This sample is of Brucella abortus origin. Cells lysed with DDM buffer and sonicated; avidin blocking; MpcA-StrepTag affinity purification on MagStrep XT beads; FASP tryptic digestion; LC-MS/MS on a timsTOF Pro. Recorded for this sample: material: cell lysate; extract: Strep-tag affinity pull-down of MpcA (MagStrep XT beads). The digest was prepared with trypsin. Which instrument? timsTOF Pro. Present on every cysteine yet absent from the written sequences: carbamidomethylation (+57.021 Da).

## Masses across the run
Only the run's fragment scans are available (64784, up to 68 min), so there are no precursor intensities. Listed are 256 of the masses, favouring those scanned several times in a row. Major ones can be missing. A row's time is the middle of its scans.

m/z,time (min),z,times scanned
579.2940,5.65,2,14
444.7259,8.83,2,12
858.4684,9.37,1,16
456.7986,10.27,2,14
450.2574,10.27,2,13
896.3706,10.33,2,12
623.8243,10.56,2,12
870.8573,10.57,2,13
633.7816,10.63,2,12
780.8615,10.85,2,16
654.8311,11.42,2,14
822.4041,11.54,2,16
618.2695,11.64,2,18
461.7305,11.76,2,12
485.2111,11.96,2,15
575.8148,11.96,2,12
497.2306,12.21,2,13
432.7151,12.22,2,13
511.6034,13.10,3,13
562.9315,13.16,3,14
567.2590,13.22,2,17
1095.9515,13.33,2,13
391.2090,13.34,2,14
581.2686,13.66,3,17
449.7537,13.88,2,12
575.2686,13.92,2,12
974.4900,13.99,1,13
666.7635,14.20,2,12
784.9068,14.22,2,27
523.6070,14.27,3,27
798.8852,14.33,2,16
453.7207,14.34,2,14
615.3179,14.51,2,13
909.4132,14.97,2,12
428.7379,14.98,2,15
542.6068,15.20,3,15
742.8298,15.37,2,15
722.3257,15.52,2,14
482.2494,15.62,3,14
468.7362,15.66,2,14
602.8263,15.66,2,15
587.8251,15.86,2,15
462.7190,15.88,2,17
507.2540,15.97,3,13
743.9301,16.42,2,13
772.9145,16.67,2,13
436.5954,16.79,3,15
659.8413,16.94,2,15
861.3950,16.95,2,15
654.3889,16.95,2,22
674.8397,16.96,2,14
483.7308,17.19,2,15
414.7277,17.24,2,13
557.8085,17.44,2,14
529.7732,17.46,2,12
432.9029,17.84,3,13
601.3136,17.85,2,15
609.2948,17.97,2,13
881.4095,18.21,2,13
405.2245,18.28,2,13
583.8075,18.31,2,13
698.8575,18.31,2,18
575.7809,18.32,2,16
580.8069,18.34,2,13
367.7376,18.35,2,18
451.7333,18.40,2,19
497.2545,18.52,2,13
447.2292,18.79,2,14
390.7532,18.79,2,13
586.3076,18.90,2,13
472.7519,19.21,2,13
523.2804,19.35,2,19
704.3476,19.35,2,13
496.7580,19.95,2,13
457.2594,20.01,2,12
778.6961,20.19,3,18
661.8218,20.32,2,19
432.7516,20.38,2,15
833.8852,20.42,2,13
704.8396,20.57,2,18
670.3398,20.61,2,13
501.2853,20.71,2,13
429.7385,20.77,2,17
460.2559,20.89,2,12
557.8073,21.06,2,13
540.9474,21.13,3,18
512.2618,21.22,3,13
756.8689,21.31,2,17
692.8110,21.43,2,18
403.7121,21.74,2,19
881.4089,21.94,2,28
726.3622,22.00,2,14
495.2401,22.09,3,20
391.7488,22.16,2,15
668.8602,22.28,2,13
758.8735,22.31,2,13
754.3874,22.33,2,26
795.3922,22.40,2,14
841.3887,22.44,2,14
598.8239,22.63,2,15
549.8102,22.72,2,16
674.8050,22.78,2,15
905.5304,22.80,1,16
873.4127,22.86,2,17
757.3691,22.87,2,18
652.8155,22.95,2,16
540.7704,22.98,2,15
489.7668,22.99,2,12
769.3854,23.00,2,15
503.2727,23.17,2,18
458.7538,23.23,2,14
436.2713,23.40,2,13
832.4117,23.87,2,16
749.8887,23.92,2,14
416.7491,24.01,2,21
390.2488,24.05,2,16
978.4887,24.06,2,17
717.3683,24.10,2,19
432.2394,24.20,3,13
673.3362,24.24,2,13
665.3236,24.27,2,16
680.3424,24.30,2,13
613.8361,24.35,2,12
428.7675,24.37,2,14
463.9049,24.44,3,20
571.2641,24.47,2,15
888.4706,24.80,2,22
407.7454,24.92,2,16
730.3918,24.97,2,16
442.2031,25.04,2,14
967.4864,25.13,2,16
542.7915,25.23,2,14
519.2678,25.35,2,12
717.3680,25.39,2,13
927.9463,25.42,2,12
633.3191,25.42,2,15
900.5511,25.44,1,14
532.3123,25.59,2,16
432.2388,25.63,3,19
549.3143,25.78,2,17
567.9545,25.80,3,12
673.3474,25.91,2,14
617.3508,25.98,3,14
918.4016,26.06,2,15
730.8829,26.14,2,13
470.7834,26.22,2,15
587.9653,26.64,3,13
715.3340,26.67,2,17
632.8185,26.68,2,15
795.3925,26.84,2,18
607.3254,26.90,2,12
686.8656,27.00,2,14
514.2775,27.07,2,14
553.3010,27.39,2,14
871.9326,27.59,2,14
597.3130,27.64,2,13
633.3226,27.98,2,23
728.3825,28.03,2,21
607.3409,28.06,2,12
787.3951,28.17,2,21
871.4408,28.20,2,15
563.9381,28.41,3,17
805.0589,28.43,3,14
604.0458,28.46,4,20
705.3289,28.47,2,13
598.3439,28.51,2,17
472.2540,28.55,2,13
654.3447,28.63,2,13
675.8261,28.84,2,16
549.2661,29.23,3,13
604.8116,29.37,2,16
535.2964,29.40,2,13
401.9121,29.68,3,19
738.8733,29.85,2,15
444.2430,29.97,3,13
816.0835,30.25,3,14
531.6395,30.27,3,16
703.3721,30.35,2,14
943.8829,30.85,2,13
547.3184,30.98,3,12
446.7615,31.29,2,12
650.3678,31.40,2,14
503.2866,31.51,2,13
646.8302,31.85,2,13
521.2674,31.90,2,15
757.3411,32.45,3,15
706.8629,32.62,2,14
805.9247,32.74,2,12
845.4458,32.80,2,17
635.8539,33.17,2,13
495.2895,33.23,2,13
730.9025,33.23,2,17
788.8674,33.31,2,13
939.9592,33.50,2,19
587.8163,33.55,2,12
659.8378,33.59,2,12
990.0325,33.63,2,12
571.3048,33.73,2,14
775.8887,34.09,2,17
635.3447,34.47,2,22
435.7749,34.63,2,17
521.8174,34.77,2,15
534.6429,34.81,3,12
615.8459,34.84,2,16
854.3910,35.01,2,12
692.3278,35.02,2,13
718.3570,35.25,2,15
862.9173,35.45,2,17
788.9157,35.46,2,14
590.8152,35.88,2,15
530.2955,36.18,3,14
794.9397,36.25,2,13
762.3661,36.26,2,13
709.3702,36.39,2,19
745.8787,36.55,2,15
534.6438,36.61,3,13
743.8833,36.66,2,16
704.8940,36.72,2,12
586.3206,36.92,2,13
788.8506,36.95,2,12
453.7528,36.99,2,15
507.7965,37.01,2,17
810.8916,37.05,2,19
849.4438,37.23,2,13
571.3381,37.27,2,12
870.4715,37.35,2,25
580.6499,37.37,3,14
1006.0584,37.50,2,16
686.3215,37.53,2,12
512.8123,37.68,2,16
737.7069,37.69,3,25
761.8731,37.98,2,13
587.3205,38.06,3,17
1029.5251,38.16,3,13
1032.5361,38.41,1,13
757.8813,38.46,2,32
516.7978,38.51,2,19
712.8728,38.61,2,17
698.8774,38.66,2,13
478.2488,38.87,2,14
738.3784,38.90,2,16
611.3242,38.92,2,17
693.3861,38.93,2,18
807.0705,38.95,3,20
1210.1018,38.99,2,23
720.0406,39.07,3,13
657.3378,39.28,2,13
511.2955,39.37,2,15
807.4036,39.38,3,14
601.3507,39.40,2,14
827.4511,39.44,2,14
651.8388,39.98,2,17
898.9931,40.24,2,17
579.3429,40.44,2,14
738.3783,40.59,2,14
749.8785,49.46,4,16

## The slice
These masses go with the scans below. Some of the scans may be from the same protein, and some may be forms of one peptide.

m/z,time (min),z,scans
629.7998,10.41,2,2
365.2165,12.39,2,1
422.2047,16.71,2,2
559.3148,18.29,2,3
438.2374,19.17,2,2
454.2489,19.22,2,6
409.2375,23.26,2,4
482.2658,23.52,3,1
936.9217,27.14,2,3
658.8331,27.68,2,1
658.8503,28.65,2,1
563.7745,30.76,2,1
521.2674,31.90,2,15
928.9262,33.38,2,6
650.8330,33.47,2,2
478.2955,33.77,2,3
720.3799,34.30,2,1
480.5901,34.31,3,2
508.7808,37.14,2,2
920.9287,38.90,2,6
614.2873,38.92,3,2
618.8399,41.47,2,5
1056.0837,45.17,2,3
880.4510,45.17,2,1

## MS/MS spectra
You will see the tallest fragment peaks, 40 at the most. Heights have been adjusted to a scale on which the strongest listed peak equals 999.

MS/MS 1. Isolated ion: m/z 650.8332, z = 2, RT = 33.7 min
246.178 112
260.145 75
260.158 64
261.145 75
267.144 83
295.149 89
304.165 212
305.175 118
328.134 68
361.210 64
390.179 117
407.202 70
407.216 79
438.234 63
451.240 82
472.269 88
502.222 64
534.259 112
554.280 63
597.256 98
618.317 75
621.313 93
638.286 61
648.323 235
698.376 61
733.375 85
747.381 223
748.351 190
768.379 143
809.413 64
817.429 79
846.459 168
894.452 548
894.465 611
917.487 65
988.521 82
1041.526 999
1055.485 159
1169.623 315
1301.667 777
Ions assigned: y2 at 246.178 | y3 at 361.210 | y6 at 648.323 | y7 at 747.381 | y8 at 894.452 | y9 at 1041.526 | y10 at 1169.623 | b2 at 260.145 | b3 at 407.216 | b4 at 554.280 | b6 at 768.379 | b9 at 1055.485 | b3-NH3 at 390.179
Top hit: MKFFVDTADVK
Est. probability: 99%
From: Probable transaldolase (tal, Q57B82)

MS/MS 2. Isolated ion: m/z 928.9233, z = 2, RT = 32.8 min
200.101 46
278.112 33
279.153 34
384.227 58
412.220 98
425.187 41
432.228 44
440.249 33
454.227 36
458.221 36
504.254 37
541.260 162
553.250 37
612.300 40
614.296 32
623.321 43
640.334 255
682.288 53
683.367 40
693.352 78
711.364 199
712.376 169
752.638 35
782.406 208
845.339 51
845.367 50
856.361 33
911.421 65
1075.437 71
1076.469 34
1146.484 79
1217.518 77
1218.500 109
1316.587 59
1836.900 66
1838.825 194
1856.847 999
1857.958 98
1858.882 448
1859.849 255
Ions assigned: y3 at 425.187 | y4 at 553.250 | y5 at 682.288 | y6 at 845.367 | y8 at 1075.437 | y9 at 1146.484 | y10 at 1217.518 | y11 at 1316.587 | b5 at 412.220 | b6 at 541.260 | b7 at 640.334 | b8 at 711.364 | b9 at 782.406 | b8-H2O at 693.352 | a5 at 384.227 | p at 1856.847
Top hit: GPVSAEVAATEYEQMM(ox)K
Est. probability: 50%
Could also be: GPVSAEVAATEYEQM(ox)MK [50%]
Positional isomers that this scan does not fully resolve.
From: Probable transaldolase (tal, Q57B82)

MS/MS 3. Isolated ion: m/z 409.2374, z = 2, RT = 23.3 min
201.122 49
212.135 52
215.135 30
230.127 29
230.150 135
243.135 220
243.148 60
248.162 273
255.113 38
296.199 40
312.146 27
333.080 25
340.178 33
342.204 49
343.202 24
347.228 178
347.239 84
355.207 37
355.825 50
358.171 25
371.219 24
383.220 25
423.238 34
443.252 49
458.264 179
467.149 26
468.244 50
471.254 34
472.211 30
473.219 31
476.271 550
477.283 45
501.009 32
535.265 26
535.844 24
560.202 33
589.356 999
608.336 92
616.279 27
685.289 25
Ions assigned: y2 at 248.162 | y3 at 347.228 | y4 at 476.271 | y5 at 589.356 | b3 at 342.204 | b4 at 471.254 | y2-H2O at 230.150 | y4-H2O at 458.264 | y4-NH3 2+ at 230.127 | a2 at 201.122 | a4 at 443.252 | internal IE at 243.135
Top hit: DIIEVTK
Est. probability: 98%
From: Probable transaldolase (tal, Q57B82)

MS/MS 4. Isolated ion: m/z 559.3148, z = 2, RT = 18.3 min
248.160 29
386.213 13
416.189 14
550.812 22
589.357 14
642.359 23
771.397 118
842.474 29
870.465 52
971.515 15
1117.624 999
Against scan 3, the neutral mass is about 300.15 Da heavier. The peaks in common include scan 3's y2 and y5. Moved by the same mass: that scan's b3 to 642.359 (b6 here), b4 to 771.397 (b7 here).
Ions assigned: y2 at 248.160 | y5 at 589.357 | b4 at 416.189 | b6 at 642.359 | b7 at 771.397 | b8 at 870.465 | b9 at 971.515 | a8 at 842.474 | p at 1117.624
Top hit: SGRDIIEVTK
Est. probability: 99%
From: Probable transaldolase (tal, Q57B82)

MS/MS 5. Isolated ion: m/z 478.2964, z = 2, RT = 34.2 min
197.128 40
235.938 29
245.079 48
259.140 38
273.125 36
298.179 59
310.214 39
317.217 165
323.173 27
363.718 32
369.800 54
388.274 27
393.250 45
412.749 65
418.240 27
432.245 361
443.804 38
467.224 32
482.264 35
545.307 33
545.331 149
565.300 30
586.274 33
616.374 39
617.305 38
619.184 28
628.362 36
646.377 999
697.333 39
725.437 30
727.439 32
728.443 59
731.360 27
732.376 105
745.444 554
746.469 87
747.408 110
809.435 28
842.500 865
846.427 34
Ions assigned: y3 at 317.217 | y4 at 432.245 | y5 at 545.331 | y6 at 646.377 | y7 at 745.444 | y8 at 842.500 | b3 at 310.214 | y6-H2O at 628.362 | y7-H2O at 727.439 | y8-H2O 2+ at 412.749 | b4-H2O at 393.250 | internal PV at 197.128
Top hit: LPVTLDGLK
Est. probability: 99%
From: Probable transaldolase (tal, Q57B82)

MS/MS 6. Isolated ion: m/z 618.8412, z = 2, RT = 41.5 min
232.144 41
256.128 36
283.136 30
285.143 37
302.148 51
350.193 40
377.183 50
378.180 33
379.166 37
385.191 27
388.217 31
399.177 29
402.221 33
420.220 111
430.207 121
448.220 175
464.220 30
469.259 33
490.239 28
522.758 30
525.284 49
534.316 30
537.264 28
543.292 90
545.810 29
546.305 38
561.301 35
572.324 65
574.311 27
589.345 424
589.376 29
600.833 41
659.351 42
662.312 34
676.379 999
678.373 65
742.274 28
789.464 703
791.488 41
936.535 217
Ions assigned: y2 at 232.144 | y5 at 589.345 | y6 at 676.379 | y7 at 789.464 | y8 at 936.535 | b5 at 448.220 | b6 at 561.301 | y5-NH3 at 572.324 | y6-NH3 at 659.351 | y10-H2O 2+ at 545.810 | y10-NH3 2+ at 546.305 | y11-H2O 2+ at 574.311 | b4-H2O at 283.136 | b5-H2O at 430.207 | b6-H2O at 543.292 | internal GATF at 377.183
Top hit: AGATFISPFIGR
Est. probability: 90%
From: Probable transaldolase (tal, Q57B82)

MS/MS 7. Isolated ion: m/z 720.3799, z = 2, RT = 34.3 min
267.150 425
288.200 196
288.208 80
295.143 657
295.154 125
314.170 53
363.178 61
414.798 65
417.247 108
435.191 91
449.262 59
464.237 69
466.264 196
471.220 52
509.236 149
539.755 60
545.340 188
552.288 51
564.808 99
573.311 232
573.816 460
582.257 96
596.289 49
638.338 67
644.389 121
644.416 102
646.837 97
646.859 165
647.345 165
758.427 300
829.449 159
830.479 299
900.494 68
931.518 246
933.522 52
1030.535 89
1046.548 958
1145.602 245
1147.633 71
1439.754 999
Ions assigned: y2 at 288.200 | y3 at 417.247 | y4 at 545.340 | y5 at 644.416 | y7 at 830.479 | y8 at 931.518 | y8 2+ at 466.264 | y9 at 1046.548 | y10 at 1145.602 | y10 2+ at 573.311 | y11 2+ at 646.837 | b2 at 295.143 | b4 at 509.236 | y10-NH3 2+ at 564.808 | y11-NH3 2+ at 638.338 | a2 at 267.150 | p at 1439.754
Top hit: FFVDTADVKEIR
Est. probability: 99%
From: Probable transaldolase (tal, Q57B82)

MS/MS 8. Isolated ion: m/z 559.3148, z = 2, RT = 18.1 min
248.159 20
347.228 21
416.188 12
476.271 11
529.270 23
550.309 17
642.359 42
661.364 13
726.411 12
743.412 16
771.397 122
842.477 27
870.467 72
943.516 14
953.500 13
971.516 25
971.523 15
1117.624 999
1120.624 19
The same precursor as scan 4 and at about the same time. Shared peaks include scan 4's b4, b6, b7, b8, b9 and y2.
Ions assigned: y2 at 248.159 | y3 at 347.228 | y4 at 476.271 | b4 at 416.188 | b5 at 529.270 | b6 at 642.359 | b7 at 771.397 | b8 at 870.467 | b9 at 971.516 | b9-H2O at 953.500 | a9 at 943.516 | p-H2O 2+ at 550.309 | p at 1117.624
Top hit: SGRDIIEVTK
Est. probability: 99%
From: Probable transaldolase (tal, Q57B82)

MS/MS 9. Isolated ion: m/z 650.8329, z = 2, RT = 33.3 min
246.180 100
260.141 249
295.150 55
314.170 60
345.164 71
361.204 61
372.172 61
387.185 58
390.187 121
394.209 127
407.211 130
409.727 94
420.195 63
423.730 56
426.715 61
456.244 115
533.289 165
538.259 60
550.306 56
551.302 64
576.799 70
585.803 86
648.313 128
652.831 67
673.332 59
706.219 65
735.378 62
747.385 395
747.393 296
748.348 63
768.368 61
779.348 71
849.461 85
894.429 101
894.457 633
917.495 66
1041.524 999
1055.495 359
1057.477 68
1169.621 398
The same precursor as scan 1 and at about the same time. Shared peaks include scan 1's b9, y2, y3, y6, y7, y8, y9 and y10.
Ions assigned: y2 at 246.180 | y3 at 361.204 | y5 at 533.289 | y6 at 648.313 | y7 at 747.385 | y8 at 894.457 | y9 at 1041.524 | y10 at 1169.621 | b2 at 260.141 | b3 at 407.211 | b6 at 768.368 | b9 at 1055.495 | y10-NH3 2+ at 576.799 | b3-NH3 at 390.187 | internal VDTA at 387.185 | internal FFV at 394.209
Top hit: MKFFVDTADVK
Est. probability: 99%
From: Probable transaldolase (tal, Q57B82)

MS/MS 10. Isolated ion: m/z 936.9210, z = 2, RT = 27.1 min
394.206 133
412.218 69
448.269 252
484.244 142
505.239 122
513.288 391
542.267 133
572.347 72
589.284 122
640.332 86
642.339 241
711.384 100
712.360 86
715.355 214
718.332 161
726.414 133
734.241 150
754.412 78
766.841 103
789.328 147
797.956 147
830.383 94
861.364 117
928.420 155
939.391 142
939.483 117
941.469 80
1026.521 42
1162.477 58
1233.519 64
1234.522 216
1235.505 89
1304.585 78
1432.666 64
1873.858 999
Ions assigned: y6 at 861.364 | y9 at 1162.477 | y10 at 1233.519 | y13 2+ at 766.841 | b5 at 412.218 | b7 at 640.332 | b13 at 1304.585 | b14 at 1432.666 | b5-H2O at 394.206 | p-NH3 2+ at 928.420
Top hit: GPVSAEVAATEYEQM(ox)M(ox)K
Est. probability: 90%
From: Probable transaldolase (tal, Q57B82)

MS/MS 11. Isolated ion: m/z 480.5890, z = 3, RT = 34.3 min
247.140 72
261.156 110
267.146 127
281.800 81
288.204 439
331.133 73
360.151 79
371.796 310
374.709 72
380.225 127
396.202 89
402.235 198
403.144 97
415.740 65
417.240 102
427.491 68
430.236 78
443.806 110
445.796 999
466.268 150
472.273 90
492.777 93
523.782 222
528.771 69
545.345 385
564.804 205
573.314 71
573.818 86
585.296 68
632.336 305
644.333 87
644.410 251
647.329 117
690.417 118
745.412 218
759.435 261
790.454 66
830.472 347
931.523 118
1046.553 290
The same neutral mass as scan 7, in a different charge state and at about the same time. Recurring here: scan 7's y3, y4, y5, y7, y8, y8 2+, y9 and y10 2+.
Ions assigned: y2 at 288.204 | y3 at 417.240 | y4 at 545.345 | y5 at 644.410 | y6 at 759.435 | y6 2+ at 380.225 | y7 at 830.472 | y7 2+ at 415.740 | y8 at 931.523 | y8 2+ at 466.268 | y9 at 1046.553 | y9 2+ at 523.782 | y10 2+ at 573.314 | y10-NH3 2+ at 564.804 | a2 at 267.146 | internal DTAD at 403.144 | y10 2+ isotope at 573.818
Top hit: FFVDTADVKEIR
Est. probability: 99%
From: Probable transaldolase (tal, Q57B82)

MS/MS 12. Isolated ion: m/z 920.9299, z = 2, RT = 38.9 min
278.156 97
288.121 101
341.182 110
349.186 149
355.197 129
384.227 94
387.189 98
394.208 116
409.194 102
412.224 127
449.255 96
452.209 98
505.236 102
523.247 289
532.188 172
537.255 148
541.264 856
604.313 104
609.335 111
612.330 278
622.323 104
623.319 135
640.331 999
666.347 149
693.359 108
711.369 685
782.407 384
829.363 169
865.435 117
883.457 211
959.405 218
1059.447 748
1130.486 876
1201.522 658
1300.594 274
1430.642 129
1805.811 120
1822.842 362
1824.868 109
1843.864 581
Relative to scan 10, this peptide measures about 31.98 Da lighter. Recurring here: that scan's b5 and b7. Moved by the same mass: that scan's y6 to 829.363, y9 to 1130.486, y10 to 1201.522.
Ions assigned: y2 at 278.156 | y3 at 409.194 | y4 at 537.255 | y6 at 829.363 | y8 at 1059.447 | y9 at 1130.486 | y10 at 1201.522 | y11 at 1300.594 | b4 at 341.182 | b5 at 412.224 | b6 at 541.264 | b7 at 640.331 | b8 at 711.369 | b9 at 782.407 | b10 at 883.457 | b5-H2O at 394.208 | b6-H2O at 523.247 | b7-H2O at 622.323 | b8-H2O at 693.359 | b10-H2O at 865.435 | a5 at 384.227 | internal SAE at 288.121 | internal PVSA at 355.197 | internal VSAE at 387.189
Top hit: GPVSAEVAATEYEQMMK
Est. probability: 99%
From: Probable transaldolase (tal, Q57B82)

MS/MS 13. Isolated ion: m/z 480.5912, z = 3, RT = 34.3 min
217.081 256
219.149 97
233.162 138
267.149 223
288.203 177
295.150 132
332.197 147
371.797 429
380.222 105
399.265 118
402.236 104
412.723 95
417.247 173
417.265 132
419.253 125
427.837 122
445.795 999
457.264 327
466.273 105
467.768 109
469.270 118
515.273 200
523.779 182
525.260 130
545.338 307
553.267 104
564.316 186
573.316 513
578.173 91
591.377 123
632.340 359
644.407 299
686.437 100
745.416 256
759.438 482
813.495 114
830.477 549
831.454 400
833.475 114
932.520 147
The same neutral mass as scan 7, in a different charge state and at about the same time. Recurring here: that scan's y2, y3, y4, y5, y7, y8 2+ and y10 2+.
Ions assigned: y2 at 288.203 | y3 at 417.247 | y4 at 545.338 | y5 at 644.407 | y6 at 759.438 | y6 2+ at 380.222 | y7 at 830.477 | y8 2+ at 466.273 | y9 2+ at 523.779 | y10 2+ at 573.316 | y8-H2O 2+ at 457.264 | y9-NH3 2+ at 515.273 | y10-H2O 2+ at 564.316 | a2 at 267.149 | internal DT at 217.081
Top hit: FFVDTADVKEIR
Est. probability: 99%
From: Probable transaldolase (tal, Q57B82)

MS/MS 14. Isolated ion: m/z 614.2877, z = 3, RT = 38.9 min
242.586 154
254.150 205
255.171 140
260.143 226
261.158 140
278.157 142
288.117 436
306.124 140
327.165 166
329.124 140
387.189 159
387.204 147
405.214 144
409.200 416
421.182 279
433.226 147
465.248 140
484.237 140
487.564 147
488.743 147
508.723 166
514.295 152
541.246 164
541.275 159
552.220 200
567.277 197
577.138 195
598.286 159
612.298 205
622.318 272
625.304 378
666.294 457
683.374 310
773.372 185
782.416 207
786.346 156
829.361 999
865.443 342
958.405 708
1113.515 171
The same neutral mass as scan 12, in a different charge state and at about the same time. The peaks in common include scan 12's b9, y2, y3 and y6.
Ions assigned: y2 at 278.157 | y3 at 409.200 | y5 at 666.294 | y6 at 829.361 | y7 at 958.405 | b3 at 254.150 | b9 at 782.416 | y2-H2O at 260.143 | b7-H2O at 622.318 | b10-H2O at 865.443 | internal VSAE at 387.189
Top hit: GPVSAEVAATEYEQMMK
Est. probability: 90%
From: Probable transaldolase (tal, Q57B82)

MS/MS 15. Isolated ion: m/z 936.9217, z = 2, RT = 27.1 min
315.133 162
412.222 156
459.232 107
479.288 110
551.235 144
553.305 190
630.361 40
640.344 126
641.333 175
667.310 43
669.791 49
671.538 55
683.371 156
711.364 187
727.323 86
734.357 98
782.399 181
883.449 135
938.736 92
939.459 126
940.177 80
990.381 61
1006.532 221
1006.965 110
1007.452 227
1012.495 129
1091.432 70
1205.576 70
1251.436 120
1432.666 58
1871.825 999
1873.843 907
Relative to scan 12, this peptide measures about 31.98 Da heavier. Shared peaks include that scan's b5, b8, b9 and b10. Shifted by that mass: that scan's y8 to 1091.432.
Ions assigned: y7 at 990.381 | y8 at 1091.432 | b5 at 412.222 | b8 at 711.364 | b9 at 782.399 | b10 at 883.449 | b11 at 1012.495 | b14 at 1432.666 | a8 at 683.371
Top hit: GPVSAEVAATEYEQM(ox)M(ox)K
Est. probability: 90%
From: Probable transaldolase (tal, Q57B82)

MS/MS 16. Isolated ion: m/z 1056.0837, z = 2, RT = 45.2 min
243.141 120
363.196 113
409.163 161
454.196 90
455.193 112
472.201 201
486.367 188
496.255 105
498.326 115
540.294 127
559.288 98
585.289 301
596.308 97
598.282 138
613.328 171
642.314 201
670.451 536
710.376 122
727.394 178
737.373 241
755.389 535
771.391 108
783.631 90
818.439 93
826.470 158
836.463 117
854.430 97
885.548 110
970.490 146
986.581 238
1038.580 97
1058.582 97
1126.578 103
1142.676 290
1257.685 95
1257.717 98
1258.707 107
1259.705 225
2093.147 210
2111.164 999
Ions assigned: y4 at 486.367 | y6 at 670.451 | y8 at 885.548 | y9 at 986.581 | y11 at 1142.676 | y12 at 1257.717 | b4 at 472.201 | b5 at 585.289 | b6 at 642.314 | b7 at 755.389 | b4-H2O at 454.196 | b7-H2O at 737.373 | b8-H2O at 836.463 | a7 at 727.394 | p at 2111.164
Top hit: ELNDLGLVDGVTTNPSLILK
Est. probability: 99%
From: Probable transaldolase (tal, Q57B82)

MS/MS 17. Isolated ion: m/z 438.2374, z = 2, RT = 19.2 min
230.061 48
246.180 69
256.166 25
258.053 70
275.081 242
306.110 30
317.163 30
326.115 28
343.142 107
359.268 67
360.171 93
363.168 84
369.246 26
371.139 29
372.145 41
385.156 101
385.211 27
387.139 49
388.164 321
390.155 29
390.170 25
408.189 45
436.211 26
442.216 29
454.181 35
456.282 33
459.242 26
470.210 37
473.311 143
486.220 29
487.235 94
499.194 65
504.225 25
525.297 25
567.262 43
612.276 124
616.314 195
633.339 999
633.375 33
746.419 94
Ions assigned: y2 at 246.180 | y3 at 359.268 | y4 at 473.311 | y5 at 633.339 | y6 at 746.419 | y4-NH3 at 456.282 | y5-NH3 at 616.314 | b3-H2O at 385.156 | b4-H2O at 499.194 | b5-H2O at 612.276 | internal CN at 275.081 | internal ICN at 388.164 | internal CNIV at 487.235
Top hit: EICNIVK
Est. probability: 99%
From: Probable transaldolase (tal, Q57B82)

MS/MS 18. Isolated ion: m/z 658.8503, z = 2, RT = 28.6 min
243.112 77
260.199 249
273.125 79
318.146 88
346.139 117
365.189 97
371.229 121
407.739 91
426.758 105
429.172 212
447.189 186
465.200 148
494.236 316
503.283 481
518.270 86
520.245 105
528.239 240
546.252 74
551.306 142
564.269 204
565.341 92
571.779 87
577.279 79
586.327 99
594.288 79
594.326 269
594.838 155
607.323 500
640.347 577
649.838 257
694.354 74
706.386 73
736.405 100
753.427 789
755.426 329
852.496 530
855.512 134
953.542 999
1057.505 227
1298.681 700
Ions assigned: y2 at 260.199 | y4 at 503.283 | y5 at 640.347 | y6 at 753.427 | y7 at 852.496 | y7 2+ at 426.758 | y8 at 953.542 | y10 2+ at 594.326 | b4 at 465.200 | b5 at 564.269 | b9 at 1057.505 | y3-H2O at 371.229 | y6-NH3 at 736.405 | b3-H2O at 346.139 | b4-H2O at 447.189 | b5-H2O at 546.252 | b9-H2O 2+ at 520.245 | b10-NH3 2+ at 577.279 | p-H2O 2+ at 649.838 | internal LHNE at 494.236
Top hit: ESFTVLHNELK
Est. probability: 99%
From: Threonine synthase (thrC, Q57EN7)

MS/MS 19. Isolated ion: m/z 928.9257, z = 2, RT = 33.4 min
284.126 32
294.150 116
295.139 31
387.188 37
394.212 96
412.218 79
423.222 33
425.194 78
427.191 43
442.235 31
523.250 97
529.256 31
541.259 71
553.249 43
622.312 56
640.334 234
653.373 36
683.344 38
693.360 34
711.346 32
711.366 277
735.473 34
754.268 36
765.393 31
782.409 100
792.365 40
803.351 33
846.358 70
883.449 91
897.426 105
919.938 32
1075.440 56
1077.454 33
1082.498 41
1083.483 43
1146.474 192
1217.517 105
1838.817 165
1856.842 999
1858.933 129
Against scan 10, the neutral mass is about 15.99 Da lighter. Shared peaks include that scan's b5 and b7. Moved by the same mass: that scan's y9 to 1146.474, y10 to 1217.517.
Ions assigned: y2 at 294.150 | y3 at 425.194 | y4 at 553.249 | y8 at 1075.440 | y9 at 1146.474 | y10 at 1217.517 | b5 at 412.218 | b6 at 541.259 | b7 at 640.334 | b8 at 711.366 | b9 at 782.409 | b10 at 883.449 | b5-H2O at 394.212 | b6-H2O at 523.250 | b7-H2O at 622.312 | b8-H2O at 693.360 | p at 1856.842 | internal VSAE at 387.188
Top hit: GPVSAEVAATEYEQMM(ox)K
Est. probability: 85%
Could also be: GPVSAEVAATEYEQM(ox)MK [15%]
Positional isomers that this scan does not fully resolve.
From: Probable transaldolase (tal, Q57B82)

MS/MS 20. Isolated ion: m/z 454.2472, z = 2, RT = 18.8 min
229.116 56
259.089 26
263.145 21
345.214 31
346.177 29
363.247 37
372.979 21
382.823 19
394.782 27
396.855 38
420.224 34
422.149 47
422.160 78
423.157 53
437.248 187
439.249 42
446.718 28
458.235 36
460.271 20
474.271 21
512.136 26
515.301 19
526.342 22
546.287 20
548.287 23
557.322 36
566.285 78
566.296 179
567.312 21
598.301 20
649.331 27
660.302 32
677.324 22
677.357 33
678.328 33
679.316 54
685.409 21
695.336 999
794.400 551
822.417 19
Ions assigned: y3 at 437.248 | y4 at 566.296 | y5 at 695.336 | y6 at 794.400 | y3-NH3 at 420.224 | y4-H2O at 548.287 | y5-H2O at 677.324
Top hit: IVEEYVR
Est. probability: 99%
From: Threonine synthase (thrC, Q57EN7)

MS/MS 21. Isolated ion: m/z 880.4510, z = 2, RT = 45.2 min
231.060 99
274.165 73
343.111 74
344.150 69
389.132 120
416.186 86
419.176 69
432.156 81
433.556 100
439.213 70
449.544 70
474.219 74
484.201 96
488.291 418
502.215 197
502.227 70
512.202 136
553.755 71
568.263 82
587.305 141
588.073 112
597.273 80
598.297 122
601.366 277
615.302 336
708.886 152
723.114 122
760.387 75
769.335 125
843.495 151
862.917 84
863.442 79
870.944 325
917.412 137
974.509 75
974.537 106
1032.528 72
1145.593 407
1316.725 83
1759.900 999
Ions assigned: y4 at 488.291 | y5 at 601.366 | y7 at 843.495 | y8 at 974.537 | y10 at 1145.593 | y13 2+ at 708.886 | b3 at 344.150 | b5 at 502.215 | b6 at 615.302 | b9 at 917.412 | b5-H2O at 484.201 | b8-NH3 at 769.335 | a5 at 474.219 | a6 at 587.305 | p at 1759.900 | internal DD at 231.060 | internal DDTG at 389.132 | internal NGME at 432.156
Top hit: LDDTGINGMELIAEIR
Est. probability: 90%
From: Probable transaldolase (tal, Q57B82)

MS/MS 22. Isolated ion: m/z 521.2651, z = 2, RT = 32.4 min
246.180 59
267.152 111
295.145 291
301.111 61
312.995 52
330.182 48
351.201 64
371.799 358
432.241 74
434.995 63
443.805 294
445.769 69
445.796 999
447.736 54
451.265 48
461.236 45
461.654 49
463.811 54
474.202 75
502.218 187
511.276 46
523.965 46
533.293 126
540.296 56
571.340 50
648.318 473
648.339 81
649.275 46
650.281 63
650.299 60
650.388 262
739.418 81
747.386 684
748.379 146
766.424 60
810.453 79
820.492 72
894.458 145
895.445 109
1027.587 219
Against scan 9, this peptide measures about 259.14 Da lighter. The peaks in common include scan 9's y2, y5, y6, y7 and y8.
Ions assigned: y2 at 246.180 | y4 at 432.241 | y5 at 533.293 | y5 2+ at 267.152 | y6 at 648.318 | y7 at 747.386 | y8 at 894.458 | y8 2+ at 447.736 | b2 at 295.145
Top hit: FFVDTADVK
Est. probability: 99%
From: Probable transaldolase (tal, Q57B82)

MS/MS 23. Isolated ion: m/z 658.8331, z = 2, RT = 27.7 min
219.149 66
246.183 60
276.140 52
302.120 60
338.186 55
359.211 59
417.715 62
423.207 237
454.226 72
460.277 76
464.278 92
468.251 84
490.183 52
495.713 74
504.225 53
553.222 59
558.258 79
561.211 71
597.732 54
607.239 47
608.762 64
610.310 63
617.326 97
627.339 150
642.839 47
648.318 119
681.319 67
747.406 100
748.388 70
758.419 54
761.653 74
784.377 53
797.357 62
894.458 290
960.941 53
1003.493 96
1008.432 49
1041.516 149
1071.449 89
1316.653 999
Against scan 1, this peptide measures about 16.00 Da heavier. Recurring here: scan 1's y2, y6, y8 and y9. Moved by the same mass: that scan's b2 to 276.140, b3 to 423.207, b6 to 784.377.
Ions assigned: y2 at 246.183 | y6 at 648.318 | y8 at 894.458 | y9 at 1041.516 | b2 at 276.140 | b3 at 423.207 | b6 at 784.377 | b3-CH4SO at 359.211 | p at 1316.653
Top hit: M(ox)KFFVDTADVK
Est. probability: 99%
From: Probable transaldolase (tal, Q57B82)

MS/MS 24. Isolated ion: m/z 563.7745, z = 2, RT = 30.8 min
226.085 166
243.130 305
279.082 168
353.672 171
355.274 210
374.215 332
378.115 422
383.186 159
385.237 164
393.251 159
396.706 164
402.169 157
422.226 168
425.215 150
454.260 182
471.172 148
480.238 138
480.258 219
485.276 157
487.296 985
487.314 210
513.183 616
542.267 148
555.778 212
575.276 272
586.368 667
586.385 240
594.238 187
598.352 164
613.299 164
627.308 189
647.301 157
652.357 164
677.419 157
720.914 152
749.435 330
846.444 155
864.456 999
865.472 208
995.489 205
Ions assigned: y3 at 374.215 | y4 at 487.296 | y5 at 586.368 | y6 at 749.435 | y7 at 864.456 | y8 at 995.489 | b3 at 378.115 | y7-H2O at 846.444
Top hit: MMDYVLAQR
Est. probability: 99%
From: Threonine synthase (thrC, Q57EN7)

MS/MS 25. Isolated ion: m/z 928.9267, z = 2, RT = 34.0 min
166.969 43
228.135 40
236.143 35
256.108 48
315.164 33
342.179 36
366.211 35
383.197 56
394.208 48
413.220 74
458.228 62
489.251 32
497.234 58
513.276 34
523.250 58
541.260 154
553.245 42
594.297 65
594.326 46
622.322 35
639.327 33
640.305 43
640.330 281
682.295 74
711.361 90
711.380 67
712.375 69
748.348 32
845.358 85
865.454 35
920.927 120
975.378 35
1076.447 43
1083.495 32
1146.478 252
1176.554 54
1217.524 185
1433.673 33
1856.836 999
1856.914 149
Ions assigned: y4 at 553.245 | y5 at 682.295 | y6 at 845.358 | y9 at 1146.478 | y10 at 1217.524 | b6 at 541.260 | b7 at 640.330 | b8 at 711.361 | y4-CH4SO at 489.251 | b3-H2O at 236.143 | b5-H2O at 394.208 | b6-H2O at 523.250 | b7-H2O at 622.322 | b10-H2O at 865.454 | p at 1856.836
Top hit: GPVSAEVAATEYEQM(ox)MK
Est. probability: 45%
Could also be: GPVSAEVAATEYEQMM(ox)K [45%]
Positional isomers that this scan does not fully resolve.
From: Probable transaldolase (tal, Q57B82)

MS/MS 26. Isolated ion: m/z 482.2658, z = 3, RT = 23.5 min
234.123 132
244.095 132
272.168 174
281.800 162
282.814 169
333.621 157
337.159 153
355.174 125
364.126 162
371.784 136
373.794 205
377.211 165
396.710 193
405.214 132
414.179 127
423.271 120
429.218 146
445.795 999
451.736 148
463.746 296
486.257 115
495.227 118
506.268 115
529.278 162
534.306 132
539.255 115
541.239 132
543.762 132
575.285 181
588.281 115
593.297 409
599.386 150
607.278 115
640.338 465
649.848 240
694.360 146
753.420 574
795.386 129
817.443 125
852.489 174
Compared with scan 18, this peptide measures about 128.09 Da heavier. Shared peaks include scan 18's y5, y6 and y7. Moved by the same mass: that scan's b4 to 593.297 (b5 here).
Ions assigned: y5 at 640.338 | y6 at 753.420 | y6 2+ at 377.211 | y7 at 852.489 | b5 at 593.297 | b11 2+ at 649.848 | y4-NH3 at 486.257 | b5-H2O at 575.285
Top hit: KESFTVLHNELK
Est. probability: 90%
From: Threonine synthase (thrC, Q57EN7)

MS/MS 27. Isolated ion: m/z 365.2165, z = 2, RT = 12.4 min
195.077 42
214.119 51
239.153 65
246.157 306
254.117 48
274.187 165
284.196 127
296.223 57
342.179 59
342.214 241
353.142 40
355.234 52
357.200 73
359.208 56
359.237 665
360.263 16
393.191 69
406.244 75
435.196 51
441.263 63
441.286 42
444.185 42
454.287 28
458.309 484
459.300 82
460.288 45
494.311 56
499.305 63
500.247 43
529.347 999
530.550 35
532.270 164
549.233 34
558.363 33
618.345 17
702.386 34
Ions assigned: y2 at 246.157 | y3 at 359.237 | y4 at 458.309 | y5 at 529.347 | y3-NH3 at 342.214 | y4-NH3 at 441.286 | b3-H2O at 254.117 | internal AVI at 284.196 | internal AAVI at 355.234
Top hit: EAAVIAR
Est. probability: 98%
From: Probable transaldolase (tal, Q57B82)

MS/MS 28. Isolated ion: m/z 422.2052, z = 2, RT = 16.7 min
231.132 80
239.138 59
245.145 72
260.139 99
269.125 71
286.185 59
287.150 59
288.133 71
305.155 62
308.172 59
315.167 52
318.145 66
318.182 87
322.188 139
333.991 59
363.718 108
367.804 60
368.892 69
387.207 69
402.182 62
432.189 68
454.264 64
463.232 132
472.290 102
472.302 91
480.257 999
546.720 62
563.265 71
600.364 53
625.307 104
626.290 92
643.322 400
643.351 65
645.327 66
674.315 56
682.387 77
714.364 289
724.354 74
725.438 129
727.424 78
Ions assigned: y2 at 322.188 | y4 at 480.257 | y5 at 643.322 | y6 at 714.364 | y2-NH3 at 305.155 | y4-NH3 at 463.232 | y5-H2O at 625.307 | y5-NH3 at 626.290
Top hit: EAYGTFR
Est. probability: 99%
From: Threonine synthase (thrC, Q57EN7)

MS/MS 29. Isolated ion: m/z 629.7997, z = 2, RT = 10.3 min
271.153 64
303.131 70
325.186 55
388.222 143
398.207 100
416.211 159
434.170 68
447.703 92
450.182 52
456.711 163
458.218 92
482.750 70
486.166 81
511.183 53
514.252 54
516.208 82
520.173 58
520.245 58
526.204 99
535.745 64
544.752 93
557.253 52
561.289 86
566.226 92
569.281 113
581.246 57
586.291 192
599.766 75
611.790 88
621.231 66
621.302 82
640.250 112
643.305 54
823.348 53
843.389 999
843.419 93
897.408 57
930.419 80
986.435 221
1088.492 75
Ions assigned: none made
Top hit: none found

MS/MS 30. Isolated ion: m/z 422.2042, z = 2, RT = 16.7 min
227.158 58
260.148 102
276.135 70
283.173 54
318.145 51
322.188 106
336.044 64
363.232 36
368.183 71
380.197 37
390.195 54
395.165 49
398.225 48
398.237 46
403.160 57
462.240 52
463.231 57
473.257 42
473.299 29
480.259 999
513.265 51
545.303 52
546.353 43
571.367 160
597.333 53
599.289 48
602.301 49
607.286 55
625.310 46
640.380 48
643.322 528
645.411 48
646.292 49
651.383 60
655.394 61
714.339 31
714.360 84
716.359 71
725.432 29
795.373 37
Same precursor as scan 28 and at about the same time. The peaks in common include scan 28's y2, y4, y5 and y6.
Ions assigned: y2 at 322.188 | y4 at 480.259 | y5 at 643.322 | y6 at 714.360 | y4-H2O at 462.240 | y4-NH3 at 463.231 | y5-H2O at 625.310 | b4-H2O at 403.160
Top hit: EAYGTFR
Est. probability: 99%
From: Threonine synthase (thrC, Q57EN7)

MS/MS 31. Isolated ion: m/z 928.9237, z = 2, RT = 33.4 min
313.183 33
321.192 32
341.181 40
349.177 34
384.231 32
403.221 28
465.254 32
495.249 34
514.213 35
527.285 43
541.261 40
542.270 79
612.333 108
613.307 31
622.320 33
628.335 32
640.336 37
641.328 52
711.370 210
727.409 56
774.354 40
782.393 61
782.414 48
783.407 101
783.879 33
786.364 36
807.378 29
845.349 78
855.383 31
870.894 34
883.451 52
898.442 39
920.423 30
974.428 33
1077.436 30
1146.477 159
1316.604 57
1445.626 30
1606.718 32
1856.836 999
Same precursor as scan 19 and at about the same time. A modification may sit on another residue here, which would move the fragments between the two sites. Shared peaks include scan 19's b6, b7, b8, b9, b10 and y9.
Ions assigned: y6 at 845.349 | y9 at 1146.477 | y11 at 1316.604 | y12 at 1445.626 | b4 at 341.181 | b6 at 541.261 | b7 at 640.336 | b8 at 711.370 | b9 at 782.414 | b10 at 883.451 | b7-H2O at 622.320 | a7 at 612.333 | p-NH3 2+ at 920.423 | p at 1856.836
Top hit: GPVSAEVAATEYEQM(ox)MK
Est. probability: 55%
Could also be: GPVSAEVAATEYEQMM(ox)K [45%]
Positional isomers that this scan does not fully resolve.
From: Probable transaldolase (tal, Q57B82)

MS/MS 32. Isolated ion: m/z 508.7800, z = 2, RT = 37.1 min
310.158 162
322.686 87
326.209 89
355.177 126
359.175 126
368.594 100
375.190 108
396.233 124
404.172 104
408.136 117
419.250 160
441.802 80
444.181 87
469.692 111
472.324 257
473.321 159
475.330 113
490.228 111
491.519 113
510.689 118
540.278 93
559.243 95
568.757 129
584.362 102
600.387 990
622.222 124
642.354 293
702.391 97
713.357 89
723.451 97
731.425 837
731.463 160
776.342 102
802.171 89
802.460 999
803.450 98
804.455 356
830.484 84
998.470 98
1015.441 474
Ions assigned: y4 at 472.324 | y5 at 600.387 | y6 at 731.425 | y7 at 802.460
Top hit: DVAMQLLAR
Est. probability: 98%
From: Threonine synthase (thrC, Q57EN7)

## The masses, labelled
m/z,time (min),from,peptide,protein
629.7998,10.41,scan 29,unassigned,-
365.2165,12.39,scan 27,EAAVIAR,tal
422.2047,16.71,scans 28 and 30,EAYGTFR,thrC
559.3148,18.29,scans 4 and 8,SGRDIIEVTK,tal
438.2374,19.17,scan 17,EICNIVK,tal
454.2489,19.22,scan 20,IVEEYVR,thrC
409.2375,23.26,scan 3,DIIEVTK,tal
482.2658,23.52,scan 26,KESFTVLHNELK,thrC
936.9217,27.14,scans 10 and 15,GPVSAEVAATEYEQM(ox)M(ox)K,tal
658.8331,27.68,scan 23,M(ox)KFFVDTADVK,tal
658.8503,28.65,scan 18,ESFTVLHNELK,thrC
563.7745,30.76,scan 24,MMDYVLAQR,thrC
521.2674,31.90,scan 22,FFVDTADVK,tal
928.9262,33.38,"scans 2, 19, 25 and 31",GPVSAEVAATEYEQMM(ox)K (site uncertain),tal
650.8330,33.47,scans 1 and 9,MKFFVDTADVK,tal
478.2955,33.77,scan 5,LPVTLDGLK,tal
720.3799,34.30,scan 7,FFVDTADVKEIR,tal
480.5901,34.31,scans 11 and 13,FFVDTADVKEIR,tal
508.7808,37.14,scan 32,DVAMQLLAR,thrC
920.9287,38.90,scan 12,GPVSAEVAATEYEQMMK,tal
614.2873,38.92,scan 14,GPVSAEVAATEYEQMMK,tal
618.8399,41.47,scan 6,AGATFISPFIGR,tal
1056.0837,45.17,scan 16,ELNDLGLVDGVTTNPSLILK,tal
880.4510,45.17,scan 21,LDDTGINGMELIAEIR,tal

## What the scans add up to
- Scans 1, 2, 3, 4, 5, 6, 7, 8, 9, 10, 11, 12, 13, 14, 15, 16, 17, 19, 21, 22, 23, 25, 27 and 31: 12 peptides of Probable transaldolase (tal, Q57B82). These scans cover residues 1-75, 84-92 and 121-148 of its 217 residues.
- Scans 18, 20, 24, 26, 28, 30 and 32: 6 peptides of Threonine synthase (thrC, Q57EN7). These scans cover residues 78-84, 113-130 and 440-458 of its 463 residues.